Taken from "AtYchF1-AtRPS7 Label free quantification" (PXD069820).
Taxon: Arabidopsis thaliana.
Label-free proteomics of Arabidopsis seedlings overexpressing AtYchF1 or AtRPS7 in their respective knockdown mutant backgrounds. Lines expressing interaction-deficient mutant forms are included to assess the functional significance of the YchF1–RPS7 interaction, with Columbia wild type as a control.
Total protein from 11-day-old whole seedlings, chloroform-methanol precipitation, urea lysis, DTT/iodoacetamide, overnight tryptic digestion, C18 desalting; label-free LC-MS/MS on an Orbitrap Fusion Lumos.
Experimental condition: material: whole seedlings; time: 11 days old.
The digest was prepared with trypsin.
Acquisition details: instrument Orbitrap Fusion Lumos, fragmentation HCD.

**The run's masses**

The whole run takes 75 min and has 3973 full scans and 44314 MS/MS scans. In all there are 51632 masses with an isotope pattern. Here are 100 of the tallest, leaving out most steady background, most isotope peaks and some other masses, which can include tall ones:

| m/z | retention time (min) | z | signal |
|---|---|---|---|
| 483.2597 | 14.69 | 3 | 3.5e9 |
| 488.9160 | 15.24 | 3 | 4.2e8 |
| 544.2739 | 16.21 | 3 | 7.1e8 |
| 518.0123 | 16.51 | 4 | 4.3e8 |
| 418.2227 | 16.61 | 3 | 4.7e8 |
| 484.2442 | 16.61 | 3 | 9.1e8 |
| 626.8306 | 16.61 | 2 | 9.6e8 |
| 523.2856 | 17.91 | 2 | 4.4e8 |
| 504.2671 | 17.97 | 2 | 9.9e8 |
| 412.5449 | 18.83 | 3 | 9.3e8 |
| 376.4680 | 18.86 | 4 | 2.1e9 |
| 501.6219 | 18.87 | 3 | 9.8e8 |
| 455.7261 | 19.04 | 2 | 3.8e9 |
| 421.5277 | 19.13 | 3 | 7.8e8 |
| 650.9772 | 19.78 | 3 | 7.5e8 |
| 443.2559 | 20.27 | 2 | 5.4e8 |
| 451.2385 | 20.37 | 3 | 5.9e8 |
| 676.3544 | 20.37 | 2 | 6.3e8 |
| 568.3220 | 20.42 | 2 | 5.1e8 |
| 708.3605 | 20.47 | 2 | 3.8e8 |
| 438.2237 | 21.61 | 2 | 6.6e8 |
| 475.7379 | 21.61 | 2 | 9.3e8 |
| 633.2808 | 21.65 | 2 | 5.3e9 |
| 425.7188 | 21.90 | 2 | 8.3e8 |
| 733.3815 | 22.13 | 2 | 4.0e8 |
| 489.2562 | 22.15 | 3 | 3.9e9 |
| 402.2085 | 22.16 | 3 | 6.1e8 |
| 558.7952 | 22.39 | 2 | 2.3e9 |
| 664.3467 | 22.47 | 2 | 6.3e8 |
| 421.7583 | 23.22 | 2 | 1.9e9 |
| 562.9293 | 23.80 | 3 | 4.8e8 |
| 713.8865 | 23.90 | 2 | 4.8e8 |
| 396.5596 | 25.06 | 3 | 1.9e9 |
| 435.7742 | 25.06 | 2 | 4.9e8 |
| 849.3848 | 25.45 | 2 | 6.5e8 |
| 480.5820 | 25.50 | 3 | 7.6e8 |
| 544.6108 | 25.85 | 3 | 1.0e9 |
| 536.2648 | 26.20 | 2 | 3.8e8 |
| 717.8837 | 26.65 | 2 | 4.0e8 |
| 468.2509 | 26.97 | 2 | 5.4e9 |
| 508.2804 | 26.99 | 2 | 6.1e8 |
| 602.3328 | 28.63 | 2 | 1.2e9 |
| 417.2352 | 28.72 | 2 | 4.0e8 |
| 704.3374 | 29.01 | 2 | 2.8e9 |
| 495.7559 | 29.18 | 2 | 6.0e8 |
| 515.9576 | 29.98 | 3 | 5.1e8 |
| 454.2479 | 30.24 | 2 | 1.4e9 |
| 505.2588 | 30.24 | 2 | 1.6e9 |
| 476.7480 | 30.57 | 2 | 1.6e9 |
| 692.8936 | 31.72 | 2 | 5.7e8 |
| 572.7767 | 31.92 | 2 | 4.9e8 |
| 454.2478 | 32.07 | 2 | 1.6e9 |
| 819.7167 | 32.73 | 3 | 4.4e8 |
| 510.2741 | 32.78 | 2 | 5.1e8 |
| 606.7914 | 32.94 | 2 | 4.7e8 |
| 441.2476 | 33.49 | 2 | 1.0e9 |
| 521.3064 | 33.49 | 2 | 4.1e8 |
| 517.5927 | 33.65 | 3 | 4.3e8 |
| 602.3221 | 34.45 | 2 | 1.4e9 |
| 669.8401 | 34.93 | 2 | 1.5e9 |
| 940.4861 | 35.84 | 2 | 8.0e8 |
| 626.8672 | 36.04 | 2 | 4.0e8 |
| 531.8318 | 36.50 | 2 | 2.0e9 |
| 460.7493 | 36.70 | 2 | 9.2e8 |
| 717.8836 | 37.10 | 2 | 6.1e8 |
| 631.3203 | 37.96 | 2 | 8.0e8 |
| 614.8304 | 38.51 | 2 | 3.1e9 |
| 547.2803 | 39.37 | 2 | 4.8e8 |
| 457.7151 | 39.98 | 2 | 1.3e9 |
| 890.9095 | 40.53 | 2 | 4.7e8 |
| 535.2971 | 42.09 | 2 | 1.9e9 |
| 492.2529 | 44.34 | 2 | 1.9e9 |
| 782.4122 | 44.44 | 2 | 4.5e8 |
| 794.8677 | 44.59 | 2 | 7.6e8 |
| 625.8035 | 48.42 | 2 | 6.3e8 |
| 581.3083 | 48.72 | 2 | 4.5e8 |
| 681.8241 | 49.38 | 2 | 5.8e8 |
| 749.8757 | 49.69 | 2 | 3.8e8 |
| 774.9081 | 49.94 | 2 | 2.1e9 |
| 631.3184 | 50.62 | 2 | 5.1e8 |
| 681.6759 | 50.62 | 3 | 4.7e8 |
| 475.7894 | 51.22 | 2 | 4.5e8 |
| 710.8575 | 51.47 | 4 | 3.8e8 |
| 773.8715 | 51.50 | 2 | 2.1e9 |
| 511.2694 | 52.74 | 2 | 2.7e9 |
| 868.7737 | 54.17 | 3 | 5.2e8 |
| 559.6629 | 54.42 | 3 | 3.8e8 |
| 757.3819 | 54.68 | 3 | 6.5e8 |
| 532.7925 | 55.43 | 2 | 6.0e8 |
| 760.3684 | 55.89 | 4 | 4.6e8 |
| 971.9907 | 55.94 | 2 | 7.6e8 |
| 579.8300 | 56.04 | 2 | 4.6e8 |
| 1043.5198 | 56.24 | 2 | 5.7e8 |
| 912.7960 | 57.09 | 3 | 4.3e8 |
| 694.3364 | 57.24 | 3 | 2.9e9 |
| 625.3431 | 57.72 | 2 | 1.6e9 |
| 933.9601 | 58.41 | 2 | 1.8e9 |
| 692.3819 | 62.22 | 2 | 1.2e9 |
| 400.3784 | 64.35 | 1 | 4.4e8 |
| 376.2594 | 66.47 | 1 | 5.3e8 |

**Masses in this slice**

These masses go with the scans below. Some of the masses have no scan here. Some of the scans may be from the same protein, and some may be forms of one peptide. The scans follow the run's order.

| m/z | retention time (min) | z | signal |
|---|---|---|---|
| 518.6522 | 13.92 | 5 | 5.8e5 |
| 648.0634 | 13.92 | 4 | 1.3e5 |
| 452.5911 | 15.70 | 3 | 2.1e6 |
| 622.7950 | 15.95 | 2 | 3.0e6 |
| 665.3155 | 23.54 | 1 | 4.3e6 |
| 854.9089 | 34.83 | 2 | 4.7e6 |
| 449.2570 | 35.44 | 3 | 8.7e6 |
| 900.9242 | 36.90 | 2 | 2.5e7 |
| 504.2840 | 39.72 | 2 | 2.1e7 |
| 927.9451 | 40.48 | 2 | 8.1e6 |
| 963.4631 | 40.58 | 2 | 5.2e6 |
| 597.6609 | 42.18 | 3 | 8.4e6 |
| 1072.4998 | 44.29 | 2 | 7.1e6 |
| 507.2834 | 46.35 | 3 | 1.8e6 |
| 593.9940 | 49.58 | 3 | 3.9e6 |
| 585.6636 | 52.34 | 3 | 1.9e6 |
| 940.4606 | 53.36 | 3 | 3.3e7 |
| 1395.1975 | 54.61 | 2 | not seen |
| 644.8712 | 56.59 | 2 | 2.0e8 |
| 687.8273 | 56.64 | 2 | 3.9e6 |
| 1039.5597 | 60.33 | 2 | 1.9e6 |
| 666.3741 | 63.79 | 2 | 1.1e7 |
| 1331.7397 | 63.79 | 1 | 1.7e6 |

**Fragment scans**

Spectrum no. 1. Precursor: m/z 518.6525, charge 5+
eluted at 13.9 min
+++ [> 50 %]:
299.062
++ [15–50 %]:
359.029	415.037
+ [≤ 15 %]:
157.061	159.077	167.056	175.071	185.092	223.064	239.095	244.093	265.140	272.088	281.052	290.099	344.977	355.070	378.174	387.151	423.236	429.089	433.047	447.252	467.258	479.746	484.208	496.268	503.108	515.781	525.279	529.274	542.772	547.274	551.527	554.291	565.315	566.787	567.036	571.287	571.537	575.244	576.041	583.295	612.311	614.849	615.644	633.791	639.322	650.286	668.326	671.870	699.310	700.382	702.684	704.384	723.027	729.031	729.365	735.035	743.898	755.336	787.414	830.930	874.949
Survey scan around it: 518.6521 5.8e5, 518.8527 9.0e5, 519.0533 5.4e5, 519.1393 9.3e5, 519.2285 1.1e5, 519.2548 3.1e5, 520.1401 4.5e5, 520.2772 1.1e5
Matched peaks: 157.06 [b2-H2O], 175.07 [b2], 265.14 [y5^2], 272.09 [b3-H2O], 290.10 [b3], 387.15 [b4], 447.25 [y8^2], 467.26 [y13^3], 484.21 [b5], 496.27 [y14^3], 515.78 [y9^2], 525.28 [y15^3], 529.27 [y5], 554.29 [y16^3], 565.32 [y10^2], 583.30 [y17^3], 612.31 [y18^3], 614.85 [y11^2], 671.87 [y12^2], 700.38 [y13^2], 702.68 [y21^3], 735.04 [y22^3], 743.90 [y14^2], 787.41 [y15^2], 830.93 [y16^2]
Sequence: SSDPPPSSSSSSSGNVVHHVKPAGER
How sure: 0.99
From: Calcium-dependent protein kinase 3 (CPK3, Q42479)

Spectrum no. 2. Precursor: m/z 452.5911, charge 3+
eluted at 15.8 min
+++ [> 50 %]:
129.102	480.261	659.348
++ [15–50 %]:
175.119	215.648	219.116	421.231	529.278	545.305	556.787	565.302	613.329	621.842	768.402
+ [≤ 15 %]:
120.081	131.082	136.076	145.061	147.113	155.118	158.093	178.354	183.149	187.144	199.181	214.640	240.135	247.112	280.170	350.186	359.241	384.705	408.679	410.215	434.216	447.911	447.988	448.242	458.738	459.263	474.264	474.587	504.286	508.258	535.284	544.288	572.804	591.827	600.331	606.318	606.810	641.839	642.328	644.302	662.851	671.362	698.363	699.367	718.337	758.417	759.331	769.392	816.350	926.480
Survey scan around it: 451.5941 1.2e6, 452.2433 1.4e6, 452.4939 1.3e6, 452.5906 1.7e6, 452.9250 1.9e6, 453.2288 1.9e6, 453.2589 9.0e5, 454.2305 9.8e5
Matched peaks: 158.09 [y1-NH3], 175.12 [y1], 199.18 [a2], 215.65 [y3^2], 280.17 [y4^2], 410.22 [y6^2], 458.74 [y7^2], 556.79 [y9-NH3^2], 565.30 [y9^2], 613.33 [y10-NH3^2], 621.84 [y10^2], 926.48 [b8]
Sequence: ILGRPMEEVRR
How sure: 0.99
From: Calcium-dependent protein kinase 3 (CPK3, Q42479)
Probable second peptide in the scan: M(+15.99)VNADLAR/2 at m/z 453.23, with 247.11 [b2], 359.24 [y3], 545.31 [y5], 659.35 [y6], 758.42 [y7]

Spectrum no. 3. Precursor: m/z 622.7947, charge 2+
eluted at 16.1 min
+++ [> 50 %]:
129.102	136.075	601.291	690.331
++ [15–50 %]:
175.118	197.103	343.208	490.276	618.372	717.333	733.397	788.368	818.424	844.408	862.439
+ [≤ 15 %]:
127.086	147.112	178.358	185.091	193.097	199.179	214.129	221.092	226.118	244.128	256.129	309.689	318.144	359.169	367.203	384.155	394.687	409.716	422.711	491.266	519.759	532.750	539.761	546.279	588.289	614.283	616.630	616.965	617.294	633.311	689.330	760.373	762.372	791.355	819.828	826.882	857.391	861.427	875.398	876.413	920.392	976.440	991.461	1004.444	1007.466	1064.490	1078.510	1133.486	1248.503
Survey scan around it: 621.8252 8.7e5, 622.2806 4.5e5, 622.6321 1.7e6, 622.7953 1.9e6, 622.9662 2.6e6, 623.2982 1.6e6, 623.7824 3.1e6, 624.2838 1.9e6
Matched peaks: 136.08 [imm Y], 175.12 [y1], 193.10 [a2], 221.09 [b2], 384.16 [b3], 422.71 [y7-NH3^2], 532.75 [y9-NH3^2], 546.28 [y4], 614.28 [prec-NH3^2], 633.31 [y5], 690.33 [y6], 844.41 [y7-NH3], 861.43 [y7], 1007.47 [y8-NH3], 1064.49 [y9-NH3]
Sequence: YGYK(+43.01)GSSFHR
How sure: 0.55
Other candidates: (+43.01)-YGYKGSSFHR (0.30)
Too few site-determining ions to place the modification firmly.
From: Peptidyl-prolyl cis-trans isomerase CYP20-3, chloroplastic (CYP20-3, P34791)

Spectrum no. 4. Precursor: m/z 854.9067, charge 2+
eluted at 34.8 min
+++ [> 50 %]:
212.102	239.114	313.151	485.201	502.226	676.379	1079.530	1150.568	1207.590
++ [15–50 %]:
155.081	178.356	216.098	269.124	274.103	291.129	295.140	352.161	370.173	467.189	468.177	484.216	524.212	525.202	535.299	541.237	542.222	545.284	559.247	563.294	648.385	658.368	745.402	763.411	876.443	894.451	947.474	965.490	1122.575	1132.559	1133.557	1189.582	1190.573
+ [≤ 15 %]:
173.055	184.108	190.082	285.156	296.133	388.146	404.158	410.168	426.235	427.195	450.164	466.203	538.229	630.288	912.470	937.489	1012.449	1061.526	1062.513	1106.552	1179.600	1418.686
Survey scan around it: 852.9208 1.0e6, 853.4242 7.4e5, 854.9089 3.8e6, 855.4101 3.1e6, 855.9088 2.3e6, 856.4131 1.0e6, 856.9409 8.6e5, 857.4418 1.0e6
Matched peaks: 155.08 [GP internal], 173.06 [y2-NH3], 184.11 [PN-CO internal], 190.08 [y2], 212.10 [PN internal], 216.10 [NT internal], 239.11 [b2], 269.12 [GPN internal], 274.10 [y3-NH3], 291.13 [y3], 295.14 [PNT-H2O internal], 296.13 [b3], 313.15 [PNT internal], 370.17 [GPNT internal], 388.15 [y4-NH3], 404.16 [SMAN internal], 427.20 [PNTN internal], 484.22 [y5-H2O], 485.20 [y5-NH3], 502.23 [y5], 535.30 [a6], 541.24 [y6-H2O], 542.22 [y6-NH3], 545.28 [b6-H2O], 559.25 [y6], 563.29 [b6], 630.29 [y7], 648.39 [a7], 658.37 [b7-H2O], 676.38 [b7], 745.40 [b8-H2O], 763.41 [b8], 876.44 [b9-H2O], 894.45 [b9], 937.49 [a10], 947.47 [b10-H2O], 965.49 [b10], 1061.53 [b11-H2O], 1062.51 [b11-NH3], 1079.53 [b11], 1122.58 [a12], 1132.56 [b12-H2O], 1133.56 [b12-H2O isotope], 1150.57 [b12], 1179.60 [a13], 1189.58 [b13-H2O], 1190.57 [b13-NH3], 1207.59 [b13], 1418.69 [b15]
Sequence: HTGPGILSMANAGPNTNG
How sure: 0.99
From: Peptidyl-prolyl cis-trans isomerase CYP20-3, chloroplastic (CYP20-3, P34791)

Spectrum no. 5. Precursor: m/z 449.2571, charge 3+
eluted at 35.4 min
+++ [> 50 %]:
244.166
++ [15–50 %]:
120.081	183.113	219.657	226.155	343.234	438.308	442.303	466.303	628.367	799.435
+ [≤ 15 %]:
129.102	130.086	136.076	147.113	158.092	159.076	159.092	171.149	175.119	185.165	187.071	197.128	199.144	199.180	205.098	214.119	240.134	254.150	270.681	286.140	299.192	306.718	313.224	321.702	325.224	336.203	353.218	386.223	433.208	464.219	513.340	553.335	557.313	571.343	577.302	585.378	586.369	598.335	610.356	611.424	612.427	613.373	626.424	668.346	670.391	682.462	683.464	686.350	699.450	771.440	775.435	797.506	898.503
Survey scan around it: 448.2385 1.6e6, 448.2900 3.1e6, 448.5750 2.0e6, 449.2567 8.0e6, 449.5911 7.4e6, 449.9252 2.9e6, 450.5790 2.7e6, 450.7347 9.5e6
Matched peaks: 120.08 [imm F], 129.10 [y1-H2O], 130.09 [y1-NH3], 147.11 [y1], 226.16 [y2-H2O], 244.17 [y2], 286.14 [GEV internal], 325.22 [y3-H2O], 343.23 [y3], 433.21 [FGEV internal], 442.30 [y4], 553.34 [y5-H2O], 571.34 [y5], 610.36 [y6-H2O], 628.37 [y6], 775.44 [y7]
Sequence: (+57.02)-IVMGLFGEVVPK
How sure: 0.70
From: Peptidyl-prolyl cis-trans isomerase CYP20-3, chloroplastic (CYP20-3, P34791), if the peptide is right

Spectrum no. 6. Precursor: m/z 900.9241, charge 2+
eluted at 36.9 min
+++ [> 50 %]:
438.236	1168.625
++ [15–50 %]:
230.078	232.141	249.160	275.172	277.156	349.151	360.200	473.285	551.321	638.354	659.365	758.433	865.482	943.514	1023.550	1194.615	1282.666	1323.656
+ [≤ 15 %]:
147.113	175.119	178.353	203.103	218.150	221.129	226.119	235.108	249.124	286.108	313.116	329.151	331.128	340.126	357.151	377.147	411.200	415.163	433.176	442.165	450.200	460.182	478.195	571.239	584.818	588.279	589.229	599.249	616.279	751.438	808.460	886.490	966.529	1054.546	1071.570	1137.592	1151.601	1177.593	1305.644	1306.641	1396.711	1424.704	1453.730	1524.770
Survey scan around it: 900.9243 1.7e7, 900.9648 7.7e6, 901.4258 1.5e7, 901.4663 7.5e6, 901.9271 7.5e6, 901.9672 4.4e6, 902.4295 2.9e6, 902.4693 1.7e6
Matched peaks: 147.11 [y1], 218.15 [y2], 221.13 [FT-CO internal], 230.08 [b3], 249.12 [FT internal], 249.16 [IY-CO internal], 275.17 [y3], 277.16 [IY internal], 349.15 [a4], 377.15 [b4], 438.24 [y4], 450.20 [a5], 460.18 [b5-H2O], 478.20 [b5], 551.32 [y5], 589.23 [b6-H2O], 638.35 [y6], 751.44 [y7], 808.46 [y8], 865.48 [y9], 966.53 [y10], 1023.55 [y11], 1137.59 [y12], 1177.59 [y13-NH3], 1194.62 [y13], 1305.64 [y14-H2O], 1306.64 [y14-NH3], 1323.66 [y14], 1424.70 [y15]
Sequence: GGDFTEGNGTGGISIYGAK
How sure: 0.99
From: Peptidyl-prolyl cis-trans isomerase CYP20-3, chloroplastic (CYP20-3, P34791)

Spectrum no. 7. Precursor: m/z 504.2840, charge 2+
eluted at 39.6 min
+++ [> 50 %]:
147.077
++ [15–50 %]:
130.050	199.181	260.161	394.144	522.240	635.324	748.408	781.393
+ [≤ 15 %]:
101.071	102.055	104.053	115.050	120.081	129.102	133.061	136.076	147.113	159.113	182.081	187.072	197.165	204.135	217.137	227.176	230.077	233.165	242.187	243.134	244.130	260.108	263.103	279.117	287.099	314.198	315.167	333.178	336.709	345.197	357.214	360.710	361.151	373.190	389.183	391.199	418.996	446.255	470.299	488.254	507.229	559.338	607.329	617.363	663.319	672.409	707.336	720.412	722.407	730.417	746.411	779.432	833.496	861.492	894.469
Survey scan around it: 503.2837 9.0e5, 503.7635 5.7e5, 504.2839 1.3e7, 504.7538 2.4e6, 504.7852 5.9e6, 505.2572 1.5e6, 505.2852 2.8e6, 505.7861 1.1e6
Matched peaks: 101.07 [imm Q], 104.05 [imm M], 120.08 [imm F], 130.05 [y1-NH3], 147.08 [y1], 199.18 [a2], 227.18 [b2], 242.19 [IK internal], 243.13 [y2-NH3], 244.13 [KD internal], 260.16 [y2], 263.10 [DF internal], 279.12 [FM internal], 357.21 [IKD internal], 373.19 [y3-H2O], 391.20 [y3], 394.14 [DFM internal], 470.30 [b4], 507.23 [DFMI internal], 522.24 [KDFM internal], 617.36 [b5], 720.41 [a6], 748.41 [b6], 781.39 [y6], 833.50 [a7], 861.49 [b7], 894.47 [y7]
Sequence: IIKDFMIQ
How sure: 0.99
From: Peptidyl-prolyl cis-trans isomerase CYP20-3, chloroplastic (CYP20-3, P34791)

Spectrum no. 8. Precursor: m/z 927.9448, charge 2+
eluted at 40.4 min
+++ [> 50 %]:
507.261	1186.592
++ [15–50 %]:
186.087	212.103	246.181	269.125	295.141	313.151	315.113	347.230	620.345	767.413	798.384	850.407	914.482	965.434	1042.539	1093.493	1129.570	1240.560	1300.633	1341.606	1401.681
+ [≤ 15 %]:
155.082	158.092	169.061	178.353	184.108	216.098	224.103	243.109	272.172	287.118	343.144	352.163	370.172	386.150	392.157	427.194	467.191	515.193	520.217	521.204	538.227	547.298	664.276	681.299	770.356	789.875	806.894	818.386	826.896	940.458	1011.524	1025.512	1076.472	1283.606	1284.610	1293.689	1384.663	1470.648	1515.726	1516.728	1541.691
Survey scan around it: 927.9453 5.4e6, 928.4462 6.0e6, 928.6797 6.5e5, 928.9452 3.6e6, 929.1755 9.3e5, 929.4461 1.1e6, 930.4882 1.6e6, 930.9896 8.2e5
Matched peaks: 155.08 [GP internal], 158.09 [a2], 169.06 [b2-NH3], 184.11 [PN-CO internal], 186.09 [b2], 212.10 [PN internal], 216.10 [NT internal], 243.11 [b3], 246.18 [y2], 269.13 [GPN internal], 295.14 [PNT-H2O internal], 313.15 [PNT internal], 347.23 [y3], 370.17 [GPNT internal], 427.19 [PNTN internal], 507.26 [y4], 538.23 [b6-NH3], 620.35 [y5], 767.41 [y6], 798.38 [y14-NH3^2], 806.89 [y14^2], 826.90 [y15-NH3^2], 914.48 [y7], 1025.51 [y8-NH3], 1042.54 [y8], 1129.57 [y9], 1186.59 [y10], 1283.61 [y11-NH3], 1284.61 [y11-NH3 isotope], 1300.63 [y11], 1384.66 [y12-NH3], 1401.68 [y12], 1515.73 [y13], 1516.73 [y13 isotope]
Sequence: NAGPNTNGSQFFIC(+57.02)TVK
How sure: 0.99
From: Peptidyl-prolyl cis-trans isomerase CYP20-3, chloroplastic (CYP20-3, P34791)

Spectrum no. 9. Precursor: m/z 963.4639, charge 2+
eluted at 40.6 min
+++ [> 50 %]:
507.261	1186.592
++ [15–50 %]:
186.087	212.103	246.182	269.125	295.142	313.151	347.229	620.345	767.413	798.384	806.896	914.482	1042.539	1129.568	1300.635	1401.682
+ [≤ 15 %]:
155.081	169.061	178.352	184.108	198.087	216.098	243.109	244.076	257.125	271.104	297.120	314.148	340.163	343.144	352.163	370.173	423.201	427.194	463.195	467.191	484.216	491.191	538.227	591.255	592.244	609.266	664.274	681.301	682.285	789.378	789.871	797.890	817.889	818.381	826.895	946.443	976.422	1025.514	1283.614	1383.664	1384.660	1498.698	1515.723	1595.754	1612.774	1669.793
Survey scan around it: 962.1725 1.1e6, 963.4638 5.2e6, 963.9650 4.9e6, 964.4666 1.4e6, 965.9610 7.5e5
Relative to scan 8, the neutral mass is about 71.04 Da heavier. Recurring here: that scan's y7, y8, y9, y10, y11, y12, y13 and y14^2. Shifted by that mass: scan 8's b2 to 257.13 (b3 here), b3 to 314.15 (b4 here).
Matched peaks: 155.08 [GP internal], 169.06 [b2-NH3], 184.11 [PN-CO internal], 186.09 [b2], 198.09 [NT-H2O internal], 212.10 [PN internal], 216.10 [NT internal], 243.11 [NAG internal], 246.18 [y2], 257.13 [b3], 269.13 [GPN internal], 295.14 [FF internal], 297.12 [b4-NH3], 313.15 [PNT internal], 314.15 [b4], 340.16 [NAGP internal], 347.23 [y3], 370.17 [GPNT internal], 423.20 [QFF internal], 427.19 [PNTN internal], 484.22 [PNTNG internal], 507.26 [y4], 609.27 [b7-NH3], 620.35 [y5], 767.41 [y6], 797.89 [y14-H2O^2], 798.38 [y14-NH3^2], 806.90 [y14^2], 826.90 [y15-NH3^2], 914.48 [y7], 1025.51 [y8-NH3], 1042.54 [y8], 1129.57 [y9], 1186.59 [y10], 1283.61 [y11-NH3], 1300.64 [y11], 1383.66 [y12-H2O], 1384.66 [y12-NH3], 1401.68 [y12], 1498.70 [y13-NH3], 1515.72 [y13], 1595.75 [y14-NH3], 1612.77 [y14], 1669.79 [y15]
Sequence: ANAGPNTNGSQFFIC(+57.02)TVK
How sure: 0.99
From: Peptidyl-prolyl cis-trans isomerase CYP20-3, chloroplastic (CYP20-3, P34791)

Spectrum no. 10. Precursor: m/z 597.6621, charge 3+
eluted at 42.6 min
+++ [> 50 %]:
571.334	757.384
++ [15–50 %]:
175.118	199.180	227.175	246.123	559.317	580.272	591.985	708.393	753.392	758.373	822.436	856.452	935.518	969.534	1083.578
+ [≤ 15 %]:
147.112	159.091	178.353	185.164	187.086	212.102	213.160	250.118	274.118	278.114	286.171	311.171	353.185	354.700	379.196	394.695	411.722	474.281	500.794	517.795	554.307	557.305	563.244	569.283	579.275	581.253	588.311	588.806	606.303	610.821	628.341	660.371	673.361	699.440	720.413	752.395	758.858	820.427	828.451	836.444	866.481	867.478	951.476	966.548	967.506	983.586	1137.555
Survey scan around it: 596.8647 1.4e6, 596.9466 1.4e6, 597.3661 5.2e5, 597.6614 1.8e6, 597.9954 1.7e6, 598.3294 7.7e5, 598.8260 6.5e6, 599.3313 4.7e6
Matched peaks: 159.09 [imm W], 175.12 [y1], 185.16 [VL-CO internal], 213.16 [VL internal], 286.17 [y4^2], 354.70 [y5^2], 379.20 [b7^2], 411.72 [y6^2], 474.28 [y3], 517.80 [y8^2], 554.31 [y4-NH3], 557.31 [b5], 559.32 [y14^3], 571.33 [y4], 591.99 [prec-NH3^3], 610.82 [b11^2], 628.34 [b6], 708.39 [y5], 752.40 [b13^2], 757.38 [b7], 822.44 [y6], 828.45 [a8], 856.45 [b8], 935.52 [y7], 969.53 [b9], 1083.58 [b10]
Sequence: DRLTAAEVLNHPWIR
How sure: 0.99
From: Calcium-dependent protein kinase 3 (CPK3, Q42479)

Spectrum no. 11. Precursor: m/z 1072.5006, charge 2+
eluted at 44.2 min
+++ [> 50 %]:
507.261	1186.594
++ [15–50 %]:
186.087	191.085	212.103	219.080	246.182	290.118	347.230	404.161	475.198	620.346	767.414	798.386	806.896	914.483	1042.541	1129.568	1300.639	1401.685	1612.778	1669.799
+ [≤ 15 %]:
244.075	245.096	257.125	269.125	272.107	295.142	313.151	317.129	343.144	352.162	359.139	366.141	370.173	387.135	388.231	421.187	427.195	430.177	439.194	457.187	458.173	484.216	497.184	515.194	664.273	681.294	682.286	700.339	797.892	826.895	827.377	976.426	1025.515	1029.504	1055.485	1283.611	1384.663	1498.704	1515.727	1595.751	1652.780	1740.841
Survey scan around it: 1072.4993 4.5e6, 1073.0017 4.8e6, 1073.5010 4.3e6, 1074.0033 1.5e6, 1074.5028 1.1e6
Compared with scan 9, the neutral mass is about 218.07 Da heavier. The peaks in common include that scan's y9, y10, y11, y12, y13, y14, y14^2 and y15. Moved by the same mass: scan 9's b2 to 404.16 (b4 here), b3 to 475.20 (b5 here).
Matched peaks: 186.09 [AN internal], 191.09 [a2], 212.10 [PN internal], 219.08 [b2], 246.18 [y2], 257.13 [ANA internal], 269.13 [GPN internal], 272.11 [b3-H2O], 290.12 [b3], 295.14 [PNT-H2O internal], 313.15 [PNT internal], 317.13 [MAN internal], 347.23 [y3], 370.17 [GPNT internal], 387.14 [b4-NH3], 404.16 [b4], 427.20 [PNTN internal], 457.19 [b5-H2O], 458.17 [b5-NH3], 475.20 [b5], 484.22 [PNTNG internal], 507.26 [y4], 515.19 [b6-NH3], 620.35 [y5], 767.41 [y6], 797.89 [y14-H2O^2], 798.39 [y14-NH3^2], 806.90 [y14^2], 826.90 [y15-NH3^2], 914.48 [y7], 1025.52 [y8-NH3], 1042.54 [y8], 1129.57 [y9], 1186.59 [y10], 1283.61 [y11-NH3], 1300.64 [y11], 1384.66 [y12-NH3], 1401.69 [y12], 1498.70 [y13-NH3], 1515.73 [y13], 1595.75 [y14-NH3], 1612.78 [y14], 1652.78 [y15-NH3], 1669.80 [y15], 1740.84 [y16]
Sequence: SMANAGPNTNGSQFFIC(+57.02)TVK
How sure: 0.99
From: Peptidyl-prolyl cis-trans isomerase CYP20-3, chloroplastic (CYP20-3, P34791)

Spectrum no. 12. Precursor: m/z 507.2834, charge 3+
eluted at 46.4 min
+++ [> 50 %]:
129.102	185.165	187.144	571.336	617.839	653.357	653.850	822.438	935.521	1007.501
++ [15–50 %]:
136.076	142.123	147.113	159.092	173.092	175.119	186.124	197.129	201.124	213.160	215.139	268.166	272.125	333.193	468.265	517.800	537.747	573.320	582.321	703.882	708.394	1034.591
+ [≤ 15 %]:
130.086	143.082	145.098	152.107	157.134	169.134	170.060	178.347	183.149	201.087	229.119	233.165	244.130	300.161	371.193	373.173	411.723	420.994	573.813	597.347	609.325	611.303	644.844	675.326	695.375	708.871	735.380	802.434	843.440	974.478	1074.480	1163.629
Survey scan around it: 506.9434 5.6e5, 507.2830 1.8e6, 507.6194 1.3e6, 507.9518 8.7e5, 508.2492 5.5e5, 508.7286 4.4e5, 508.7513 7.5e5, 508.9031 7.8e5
Relative to scan 10, this peptide measures about 271.14 Da lighter. Shared peaks include scan 10's y1, y4, y5, y6, y6^2, y7 and y8^2.
Matched peaks: 143.08 [AA internal], 145.10 [TA-CO internal], 159.09 [imm W], 173.09 [TA internal], 175.12 [y1], 185.17 [VL-CO internal], 187.14 [a2], 197.13 [b2-H2O], 201.09 [AE internal], 201.12 [EV-CO internal], 213.16 [VL internal], 215.14 [b2], 229.12 [EV internal], 244.13 [TAA internal], 268.17 [b3-H2O], 272.13 [AAE internal], 371.19 [AAEV internal], 373.17 [TAAE internal], 411.72 [y6^2], 468.27 [y7^2], 517.80 [y8^2], 571.34 [y4], 573.32 [y9-H2O^2], 573.81 [y9-NH3^2], 582.32 [y9^2], 609.33 [y10-NH3^2], 617.84 [y10^2], 644.84 [y11-NH3^2], 653.36 [y11^2], 695.38 [y12-NH3^2], 703.88 [y12^2], 708.39 [y5], 822.44 [y6], 935.52 [y7], 1034.59 [y8], 1163.63 [y9]
Sequence: LTAAEVLNHPWIR
How sure: 0.99
From: Calcium-dependent protein kinase 3 (CPK3, Q42479)

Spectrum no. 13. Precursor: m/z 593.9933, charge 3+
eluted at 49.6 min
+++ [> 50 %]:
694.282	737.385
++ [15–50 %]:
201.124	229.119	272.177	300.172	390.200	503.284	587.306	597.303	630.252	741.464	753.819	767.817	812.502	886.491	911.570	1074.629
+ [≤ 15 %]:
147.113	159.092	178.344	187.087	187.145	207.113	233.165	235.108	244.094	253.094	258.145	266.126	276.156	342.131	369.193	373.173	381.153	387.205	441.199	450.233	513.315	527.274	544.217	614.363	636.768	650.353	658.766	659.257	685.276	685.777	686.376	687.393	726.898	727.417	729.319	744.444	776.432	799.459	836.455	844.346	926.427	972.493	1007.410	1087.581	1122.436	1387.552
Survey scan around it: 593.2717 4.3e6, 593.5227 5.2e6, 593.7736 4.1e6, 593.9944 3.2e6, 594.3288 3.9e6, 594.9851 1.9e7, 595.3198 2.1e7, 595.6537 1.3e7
Matched peaks: 201.12 [a2], 229.12 [b2], 726.90 [y13^2], 741.46 [y6], 776.43 [y14^2], 812.50 [y7], 911.57 [y8], 1074.63 [y9]
Sequence: DLVGSAYYVAPEVLKR
How sure: 0.75
Other candidates: DIVGSAYYVAPEVLKR (0.15)
Leucine and isoleucine cannot be told apart here.
From: Calcium-dependent protein kinase 3 (CPK3, Q42479) (or a close relative)
Probable second peptide in the scan: AGHDYDGGRDLDDFVSFINEK/4 at m/z 593.27, with 147.11 [y1], 266.13 [b3], 276.16 [y2], 381.15 [b4], 390.20 [y3], 503.28 [y4], 544.22 [b5], 650.35 [y5], 737.39 [y6], 836.46 [y7], 1387.55 [b13]

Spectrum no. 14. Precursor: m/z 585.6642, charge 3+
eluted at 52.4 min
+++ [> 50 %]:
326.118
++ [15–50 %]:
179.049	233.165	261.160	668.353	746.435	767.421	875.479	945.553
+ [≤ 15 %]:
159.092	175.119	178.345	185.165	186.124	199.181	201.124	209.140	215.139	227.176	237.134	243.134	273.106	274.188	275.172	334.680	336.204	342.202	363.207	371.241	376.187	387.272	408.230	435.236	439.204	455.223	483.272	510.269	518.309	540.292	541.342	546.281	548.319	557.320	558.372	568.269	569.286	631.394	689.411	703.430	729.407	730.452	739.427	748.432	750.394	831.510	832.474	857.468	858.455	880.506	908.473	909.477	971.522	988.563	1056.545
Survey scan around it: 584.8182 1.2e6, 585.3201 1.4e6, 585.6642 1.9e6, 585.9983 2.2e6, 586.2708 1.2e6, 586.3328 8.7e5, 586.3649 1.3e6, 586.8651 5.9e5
Matched peaks: 175.12 [y1], 209.14 [a2], 237.13 [b2], 274.19 [y2], 334.68 [b6^2], 336.20 [b3], 342.20 [VIE internal], 387.27 [y3], 483.27 [b4], 540.29 [b5], 541.34 [y4-NH3], 558.37 [y4], 668.35 [b6], 689.41 [y5], 729.41 [y6-NH3], 739.43 [a7], 746.44 [y6], 750.39 [b7-NH3], 767.42 [b7], 857.47 [y7-H2O], 858.46 [y7-NH3], 875.48 [y7], 880.51 [b8], 988.56 [y8]
Sequence: HVVFGQVIEGMK(+43.01)LVR
How sure: 0.90
From: Peptidyl-prolyl cis-trans isomerase CYP20-3, chloroplastic (CYP20-3, P34791)

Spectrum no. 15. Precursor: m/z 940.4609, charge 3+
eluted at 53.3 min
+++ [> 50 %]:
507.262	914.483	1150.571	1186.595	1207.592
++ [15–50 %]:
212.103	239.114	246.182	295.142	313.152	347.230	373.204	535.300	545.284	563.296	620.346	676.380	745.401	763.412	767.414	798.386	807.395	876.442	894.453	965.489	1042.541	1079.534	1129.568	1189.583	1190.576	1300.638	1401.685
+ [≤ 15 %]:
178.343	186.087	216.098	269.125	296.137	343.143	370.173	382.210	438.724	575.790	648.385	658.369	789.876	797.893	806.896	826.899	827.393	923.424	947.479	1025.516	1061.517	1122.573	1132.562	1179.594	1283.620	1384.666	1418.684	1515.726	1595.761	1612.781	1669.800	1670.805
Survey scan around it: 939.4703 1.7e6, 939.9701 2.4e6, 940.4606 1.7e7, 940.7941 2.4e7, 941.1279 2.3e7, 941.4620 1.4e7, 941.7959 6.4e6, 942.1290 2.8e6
Relative to scan 11, this peptide measures about 675.37 Da heavier. The peaks in common include that scan's y9, y10, y11, y12, y13, y14, y14^2 and y15. Shifted by that mass: that scan's b2 to 894.45 (b9 here), b3 to 965.49 (b10 here), b4 to 1079.53 (b11 here), b5 to 1150.57 (b12 here).
Matched peaks: 186.09 [AN internal], 212.10 [PN internal], 216.10 [NT internal], 239.11 [b2], 246.18 [y2], 269.13 [GPN internal], 295.14 [PNT-H2O internal], 296.14 [b3], 313.15 [PNT internal], 347.23 [y3], 370.17 [GPNT internal], 373.20 [b8-H2O^2], 382.21 [b8^2], 438.72 [b9-H2O^2], 507.26 [y4], 535.30 [a6], 545.28 [b6-H2O], 563.30 [b6], 575.79 [b12^2], 620.35 [y5], 648.39 [a7], 658.37 [b7-H2O], 676.38 [b7], 745.40 [b8-H2O], 763.41 [b8], 767.41 [y6], 797.89 [y14-H2O^2], 798.39 [y14-NH3^2], 806.90 [y14^2], 807.40 [y14^2 isotope], 826.90 [y15-NH3^2], 827.39 [y15-NH3^2 isotope], 876.44 [b9-H2O], 894.45 [b9], 914.48 [y7], 947.48 [b10-H2O], 965.49 [b10], 1025.52 [y8-NH3], 1042.54 [y8], 1061.52 [b11-H2O], 1079.53 [b11], 1122.57 [a12], 1129.57 [y9], 1132.56 [b12-H2O], 1150.57 [b12], 1179.59 [a13], 1186.60 [y10], 1189.58 [b13-H2O], 1190.58 [b13-NH3], 1207.59 [b13], 1283.62 [y11-NH3], 1300.64 [y11], 1384.67 [y12-NH3], 1401.69 [y12], 1418.68 [b15], 1515.73 [y13], 1595.76 [y14-NH3], 1612.78 [y14], 1669.80 [y15], 1670.81 [y15 isotope]
Sequence: HTGPGILSMANAGPNTNGSQFFIC(+57.02)TVK
How sure: 0.99
From: Peptidyl-prolyl cis-trans isomerase CYP20-3, chloroplastic (CYP20-3, P34791)

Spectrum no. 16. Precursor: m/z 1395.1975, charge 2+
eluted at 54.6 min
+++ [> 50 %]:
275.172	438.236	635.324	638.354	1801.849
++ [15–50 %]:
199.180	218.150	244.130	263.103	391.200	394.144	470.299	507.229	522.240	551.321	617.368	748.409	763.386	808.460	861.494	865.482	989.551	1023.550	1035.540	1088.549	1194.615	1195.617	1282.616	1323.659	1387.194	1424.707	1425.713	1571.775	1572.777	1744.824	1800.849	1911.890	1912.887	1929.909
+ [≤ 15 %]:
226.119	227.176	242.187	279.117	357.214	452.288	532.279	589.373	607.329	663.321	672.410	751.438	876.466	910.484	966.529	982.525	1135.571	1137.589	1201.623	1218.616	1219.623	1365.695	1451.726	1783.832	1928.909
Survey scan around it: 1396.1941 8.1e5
Compared with scan 6, this peptide measures about 988.55 Da heavier. Recurring here: scan 6's y8, y9, y10, y11, y12, y13, y14 and y15. Moved by the same mass: scan 6's b3 to 1218.62 (b11 here), b4 to 1365.70 (b12 here).
Matched peaks: 199.18 [a2], 218.15 [y2], 227.18 [b2], 242.19 [IK internal], 244.13 [KD internal], 263.10 [DF internal], 275.17 [y3], 279.12 [FM internal], 357.21 [IKD internal], 391.20 [KDF internal], 394.14 [DFM internal], 438.24 [y4], 452.29 [b4-H2O], 470.30 [b4], 507.23 [DFMI internal], 522.24 [KDFM internal], 551.32 [y5], 589.37 [a5], 617.37 [b5], 638.35 [y6], 748.41 [b6], 751.44 [y7], 808.46 [y8], 861.49 [b7], 865.48 [y9], 966.53 [y10], 989.55 [b8], 1023.55 [y11], 1137.59 [y12], 1194.62 [y13], 1195.62 [y13 isotope], 1218.62 [b11], 1219.62 [b11 isotope], 1323.66 [y14], 1365.70 [b12], 1424.71 [y15], 1425.71 [y15 isotope], 1571.78 [y16], 1572.78 [y16 isotope], 1783.83 [y19-NH3], 1800.85 [y19], 1801.85 [y19 isotope], 1911.89 [y20-NH3], 1912.89 [y20-NH3 isotope], 1928.91 [y20]
Sequence: IIKDFMIQGGDFTEGNGTGGISIYGAK
How sure: 0.99
From: Peptidyl-prolyl cis-trans isomerase CYP20-3, chloroplastic (CYP20-3, P34791)

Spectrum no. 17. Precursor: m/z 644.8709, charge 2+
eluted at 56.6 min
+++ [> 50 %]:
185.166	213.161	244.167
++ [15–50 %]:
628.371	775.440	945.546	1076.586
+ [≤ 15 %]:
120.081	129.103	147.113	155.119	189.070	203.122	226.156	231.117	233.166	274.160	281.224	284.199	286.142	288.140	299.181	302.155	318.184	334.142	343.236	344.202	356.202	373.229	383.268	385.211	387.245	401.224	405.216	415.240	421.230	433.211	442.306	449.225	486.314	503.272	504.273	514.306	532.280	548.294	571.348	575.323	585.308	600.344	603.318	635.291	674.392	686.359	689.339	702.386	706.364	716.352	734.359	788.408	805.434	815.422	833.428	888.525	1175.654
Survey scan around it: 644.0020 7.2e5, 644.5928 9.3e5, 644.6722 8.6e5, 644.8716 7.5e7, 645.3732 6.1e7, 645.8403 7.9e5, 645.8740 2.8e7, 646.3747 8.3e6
Matched peaks: 120.08 [imm F], 129.10 [y1-H2O], 147.11 [y1], 185.17 [a2], 189.07 [MG internal], 203.12 [VM-CO internal], 213.16 [b2], 226.16 [y2-H2O], 231.12 [VM internal], 244.17 [y2], 286.14 [GEV internal], 288.14 [VMG internal], 302.16 [MGL internal], 318.18 [GLF internal], 334.14 [FGE internal], 343.24 [y3], 344.20 [b3], 373.23 [a4], 385.21 [GEVV internal], 401.22 [b4], 433.21 [FGEV internal], 442.31 [y4], 449.23 [MGLF internal], 486.31 [a5], 514.31 [b5], 571.35 [y5], 628.37 [y6], 775.44 [y7], 888.53 [y8], 945.55 [y9], 1076.59 [y10], 1175.65 [y11]
Sequence: IVMGLFGEVVPK
How sure: 0.99
From: Peptidyl-prolyl cis-trans isomerase CYP20-3, chloroplastic (CYP20-3, P34791)

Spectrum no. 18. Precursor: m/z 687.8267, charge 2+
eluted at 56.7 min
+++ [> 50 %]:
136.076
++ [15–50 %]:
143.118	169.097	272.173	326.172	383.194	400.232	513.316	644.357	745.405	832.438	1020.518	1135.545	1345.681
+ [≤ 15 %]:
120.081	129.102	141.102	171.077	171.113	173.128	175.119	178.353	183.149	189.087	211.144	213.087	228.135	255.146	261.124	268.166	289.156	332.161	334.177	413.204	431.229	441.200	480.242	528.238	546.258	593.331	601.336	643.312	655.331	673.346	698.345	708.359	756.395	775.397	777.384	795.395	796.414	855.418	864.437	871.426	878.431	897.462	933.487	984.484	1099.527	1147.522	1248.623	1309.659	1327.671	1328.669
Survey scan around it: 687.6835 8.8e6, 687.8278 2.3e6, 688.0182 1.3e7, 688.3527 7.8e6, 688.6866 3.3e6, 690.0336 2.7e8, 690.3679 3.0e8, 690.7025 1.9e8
Matched peaks: 120.08 [imm F], 129.10 [y1-H2O], 136.08 [imm Y], 228.14 [b2], 261.12 [y2-NH3], 855.42 [y7], 1147.52 [y9]
Sequence: INYEEFVAMMK
How sure: 0.60
From: Calcium-dependent protein kinase 3 (CPK3, Q42479), if the peptide is right
Probable second peptide in the scan: GIYPAVDPLDSTSTMLQPR/3 at m/z 687.68, with 171.11 [b2], 175.12 [y1], 272.17 [y2], 334.18 [b3], 400.23 [y3], 431.23 [b4], 513.32 [y4], 601.34 [b6], 644.36 [y5], 745.41 [y6], 832.44 [y7], 933.49 [y8], 1020.52 [y9], 1135.55 [y10], 1248.62 [y11], 1345.68 [y12]

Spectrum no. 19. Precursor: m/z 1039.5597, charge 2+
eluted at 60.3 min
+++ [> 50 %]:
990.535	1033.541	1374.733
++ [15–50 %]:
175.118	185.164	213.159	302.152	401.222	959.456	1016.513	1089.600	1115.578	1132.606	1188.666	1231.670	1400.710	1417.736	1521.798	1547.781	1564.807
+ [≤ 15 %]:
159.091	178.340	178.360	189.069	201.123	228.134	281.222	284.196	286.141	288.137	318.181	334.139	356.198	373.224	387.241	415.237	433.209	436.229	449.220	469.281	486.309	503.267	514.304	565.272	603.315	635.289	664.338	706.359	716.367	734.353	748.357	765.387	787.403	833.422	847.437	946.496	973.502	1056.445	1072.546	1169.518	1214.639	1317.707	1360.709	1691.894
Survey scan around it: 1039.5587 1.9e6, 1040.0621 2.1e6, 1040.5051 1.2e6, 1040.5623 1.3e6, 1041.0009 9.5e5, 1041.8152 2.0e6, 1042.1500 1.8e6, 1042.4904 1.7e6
Relative to scan 17, this peptide measures about 789.38 Da heavier. Recurring here: scan 17's b2, b4 and b5. Moved by the same mass: that scan's y2 to 1033.54 (y8 here), y3 to 1132.61 (y9 here), y4 to 1231.67 (y10 here), y5 to 1360.71 (y11 here), y6 to 1417.74 (y12 here).
Matched peaks: 175.12 [y1], 185.16 [a2], 189.07 [MG internal], 201.12 [TV internal], 213.16 [b2], 286.14 [GEV internal], 288.14 [VMG internal], 302.15 [MGL internal], 318.18 [GLF internal], 334.14 [FGE internal], 373.22 [a4], 401.22 [b4], 433.21 [FGEV internal], 436.23 [y3], 449.22 [MGLF internal], 486.31 [a5], 514.30 [b5], 565.27 [y4], 664.34 [y5], 748.36 [y6-NH3], 765.39 [y6], 847.44 [b8], 946.50 [b9], 1016.51 [y8-NH3], 1033.54 [y8], 1115.58 [y9-NH3], 1132.61 [y9], 1214.64 [y10-NH3], 1231.67 [y10], 1360.71 [y11], 1400.71 [y12-NH3], 1417.74 [y12], 1547.78 [y13-NH3], 1564.81 [y13]
Sequence: IVMGLFGEVVPK(+43.01)TVENFR
How sure: 0.90
From: Peptidyl-prolyl cis-trans isomerase CYP20-3, chloroplastic (CYP20-3, P34791)

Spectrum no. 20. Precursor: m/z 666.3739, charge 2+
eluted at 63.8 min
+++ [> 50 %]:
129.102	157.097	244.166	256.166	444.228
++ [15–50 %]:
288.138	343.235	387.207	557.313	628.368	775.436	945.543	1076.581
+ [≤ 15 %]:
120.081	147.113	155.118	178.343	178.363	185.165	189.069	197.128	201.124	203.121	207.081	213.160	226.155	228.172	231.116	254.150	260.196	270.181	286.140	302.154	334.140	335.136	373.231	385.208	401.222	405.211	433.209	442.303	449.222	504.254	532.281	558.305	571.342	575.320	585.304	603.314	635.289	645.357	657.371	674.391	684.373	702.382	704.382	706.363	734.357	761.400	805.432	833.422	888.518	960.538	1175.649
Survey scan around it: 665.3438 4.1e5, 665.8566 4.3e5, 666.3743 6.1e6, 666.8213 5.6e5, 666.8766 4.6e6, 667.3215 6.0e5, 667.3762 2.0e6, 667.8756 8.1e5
Compared with scan 17, the neutral mass is about 43.01 Da heavier. The peaks in common include scan 17's y4, y5, y6, y7, y8, y9, y10 and y11. Shifted by that mass: scan 17's b2 to 256.17, b3 to 387.21, b4 to 444.23, b5 to 557.31.
Matched peaks: 120.08 [imm F], 129.10 [a1], 147.11 [y1], 157.10 [b1], 189.07 [MG internal], 197.13 [VP internal], 203.12 [VM-CO internal], 226.16 [y2-H2O], 228.17 [a2], 231.12 [VM internal], 244.17 [y2], 256.17 [b2], 286.14 [GEV internal], 288.14 [VMG internal], 302.15 [MGL internal], 334.14 [FGE internal], 343.24 [y3], 385.21 [GEVV internal], 387.21 [b3], 401.22 [VMGL internal], 433.21 [FGEV internal], 442.30 [y4], 444.23 [b4], 449.22 [MGLF internal], 557.31 [b5], 571.34 [y5], 628.37 [y6], 657.37 [prec-H2O^2], 704.38 [b6], 761.40 [b7], 775.44 [y7], 888.52 [y8], 945.54 [y9], 1076.58 [y10], 1175.65 [y11]
Sequence: (+43.01)-IVMGLFGEVVPK
How sure: 0.90
From: Peptidyl-prolyl cis-trans isomerase CYP20-3, chloroplastic (CYP20-3, P34791)

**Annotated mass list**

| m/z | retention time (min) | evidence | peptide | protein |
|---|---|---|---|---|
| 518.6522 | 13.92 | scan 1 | SSDPPPSSSSSSSGNVVHHVKPAGER | CPK3 |
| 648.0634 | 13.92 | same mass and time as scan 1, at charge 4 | SSDPPPSSSSSSSGNVVHHVKPAGER | CPK3 |
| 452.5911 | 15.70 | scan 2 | ILGRPMEEVRR | CPK3 |
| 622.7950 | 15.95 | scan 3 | YGYK(+43.01)GSSFHR (site uncertain) | CYP20-3 |
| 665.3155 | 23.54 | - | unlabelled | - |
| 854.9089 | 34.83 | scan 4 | HTGPGILSMANAGPNTNG | CYP20-3 |
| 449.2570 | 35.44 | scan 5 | (+57.02)-IVMGLFGEVVPK (uncertain) | CYP20-3, if the peptide is right |
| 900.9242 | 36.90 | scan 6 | GGDFTEGNGTGGISIYGAK | CYP20-3 |
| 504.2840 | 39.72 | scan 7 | IIKDFMIQ | CYP20-3 |
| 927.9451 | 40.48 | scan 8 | NAGPNTNGSQFFIC(+57.02)TVK | CYP20-3 |
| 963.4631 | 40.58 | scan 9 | ANAGPNTNGSQFFIC(+57.02)TVK | CYP20-3 |
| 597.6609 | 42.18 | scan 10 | DRLTAAEVLNHPWIR | CPK3 |
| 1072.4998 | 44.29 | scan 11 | SMANAGPNTNGSQFFIC(+57.02)TVK | CYP20-3 |
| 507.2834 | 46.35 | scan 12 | LTAAEVLNHPWIR | CPK3 |
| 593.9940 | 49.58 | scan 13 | DLVGSAYYVAPEVLKR (I or L uncertain) | CPK3 (or a close relative) |
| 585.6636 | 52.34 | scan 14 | HVVFGQVIEGMK(+43.01)LVR | CYP20-3 |
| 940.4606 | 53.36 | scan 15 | HTGPGILSMANAGPNTNGSQFFIC(+57.02)TVK | CYP20-3 |
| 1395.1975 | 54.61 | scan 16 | IIKDFMIQGGDFTEGNGTGGISIYGAK | CYP20-3 |
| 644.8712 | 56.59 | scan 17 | IVMGLFGEVVPK | CYP20-3 |
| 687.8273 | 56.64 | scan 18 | INYEEFVAMMK (uncertain) | CPK3, if the peptide is right |
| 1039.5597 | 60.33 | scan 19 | IVMGLFGEVVPK(+43.01)TVENFR | CYP20-3 |
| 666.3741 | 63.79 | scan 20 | (+43.01)-IVMGLFGEVVPK | CYP20-3 |
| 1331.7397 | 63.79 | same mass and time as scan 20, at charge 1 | (+43.01)-IVMGLFGEVVPK | CYP20-3 |

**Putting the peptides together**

- Scans 1, 2, 10, 12 and 13: 5 peptides of Calcium-dependent protein kinase 3 (CPK3, Q42479). These scans cover residues 10-35, 66-76, 238-253 and 323-337 of its 529 residues. 1 of the peptides could also come from a close relative. Scan 18 may belong here too.
- Scans 3, 4, 6, 7, 8, 9, 11, 14, 15, 16, 17, 19 and 20: 12 peptides of Peptidyl-prolyl cis-trans isomerase CYP20-3, chloroplastic (CYP20-3, P34791). These scans cover residues 111-128, 137-173, 183-209 and 217-231 of its 260 residues. Scan 5 may belong here too.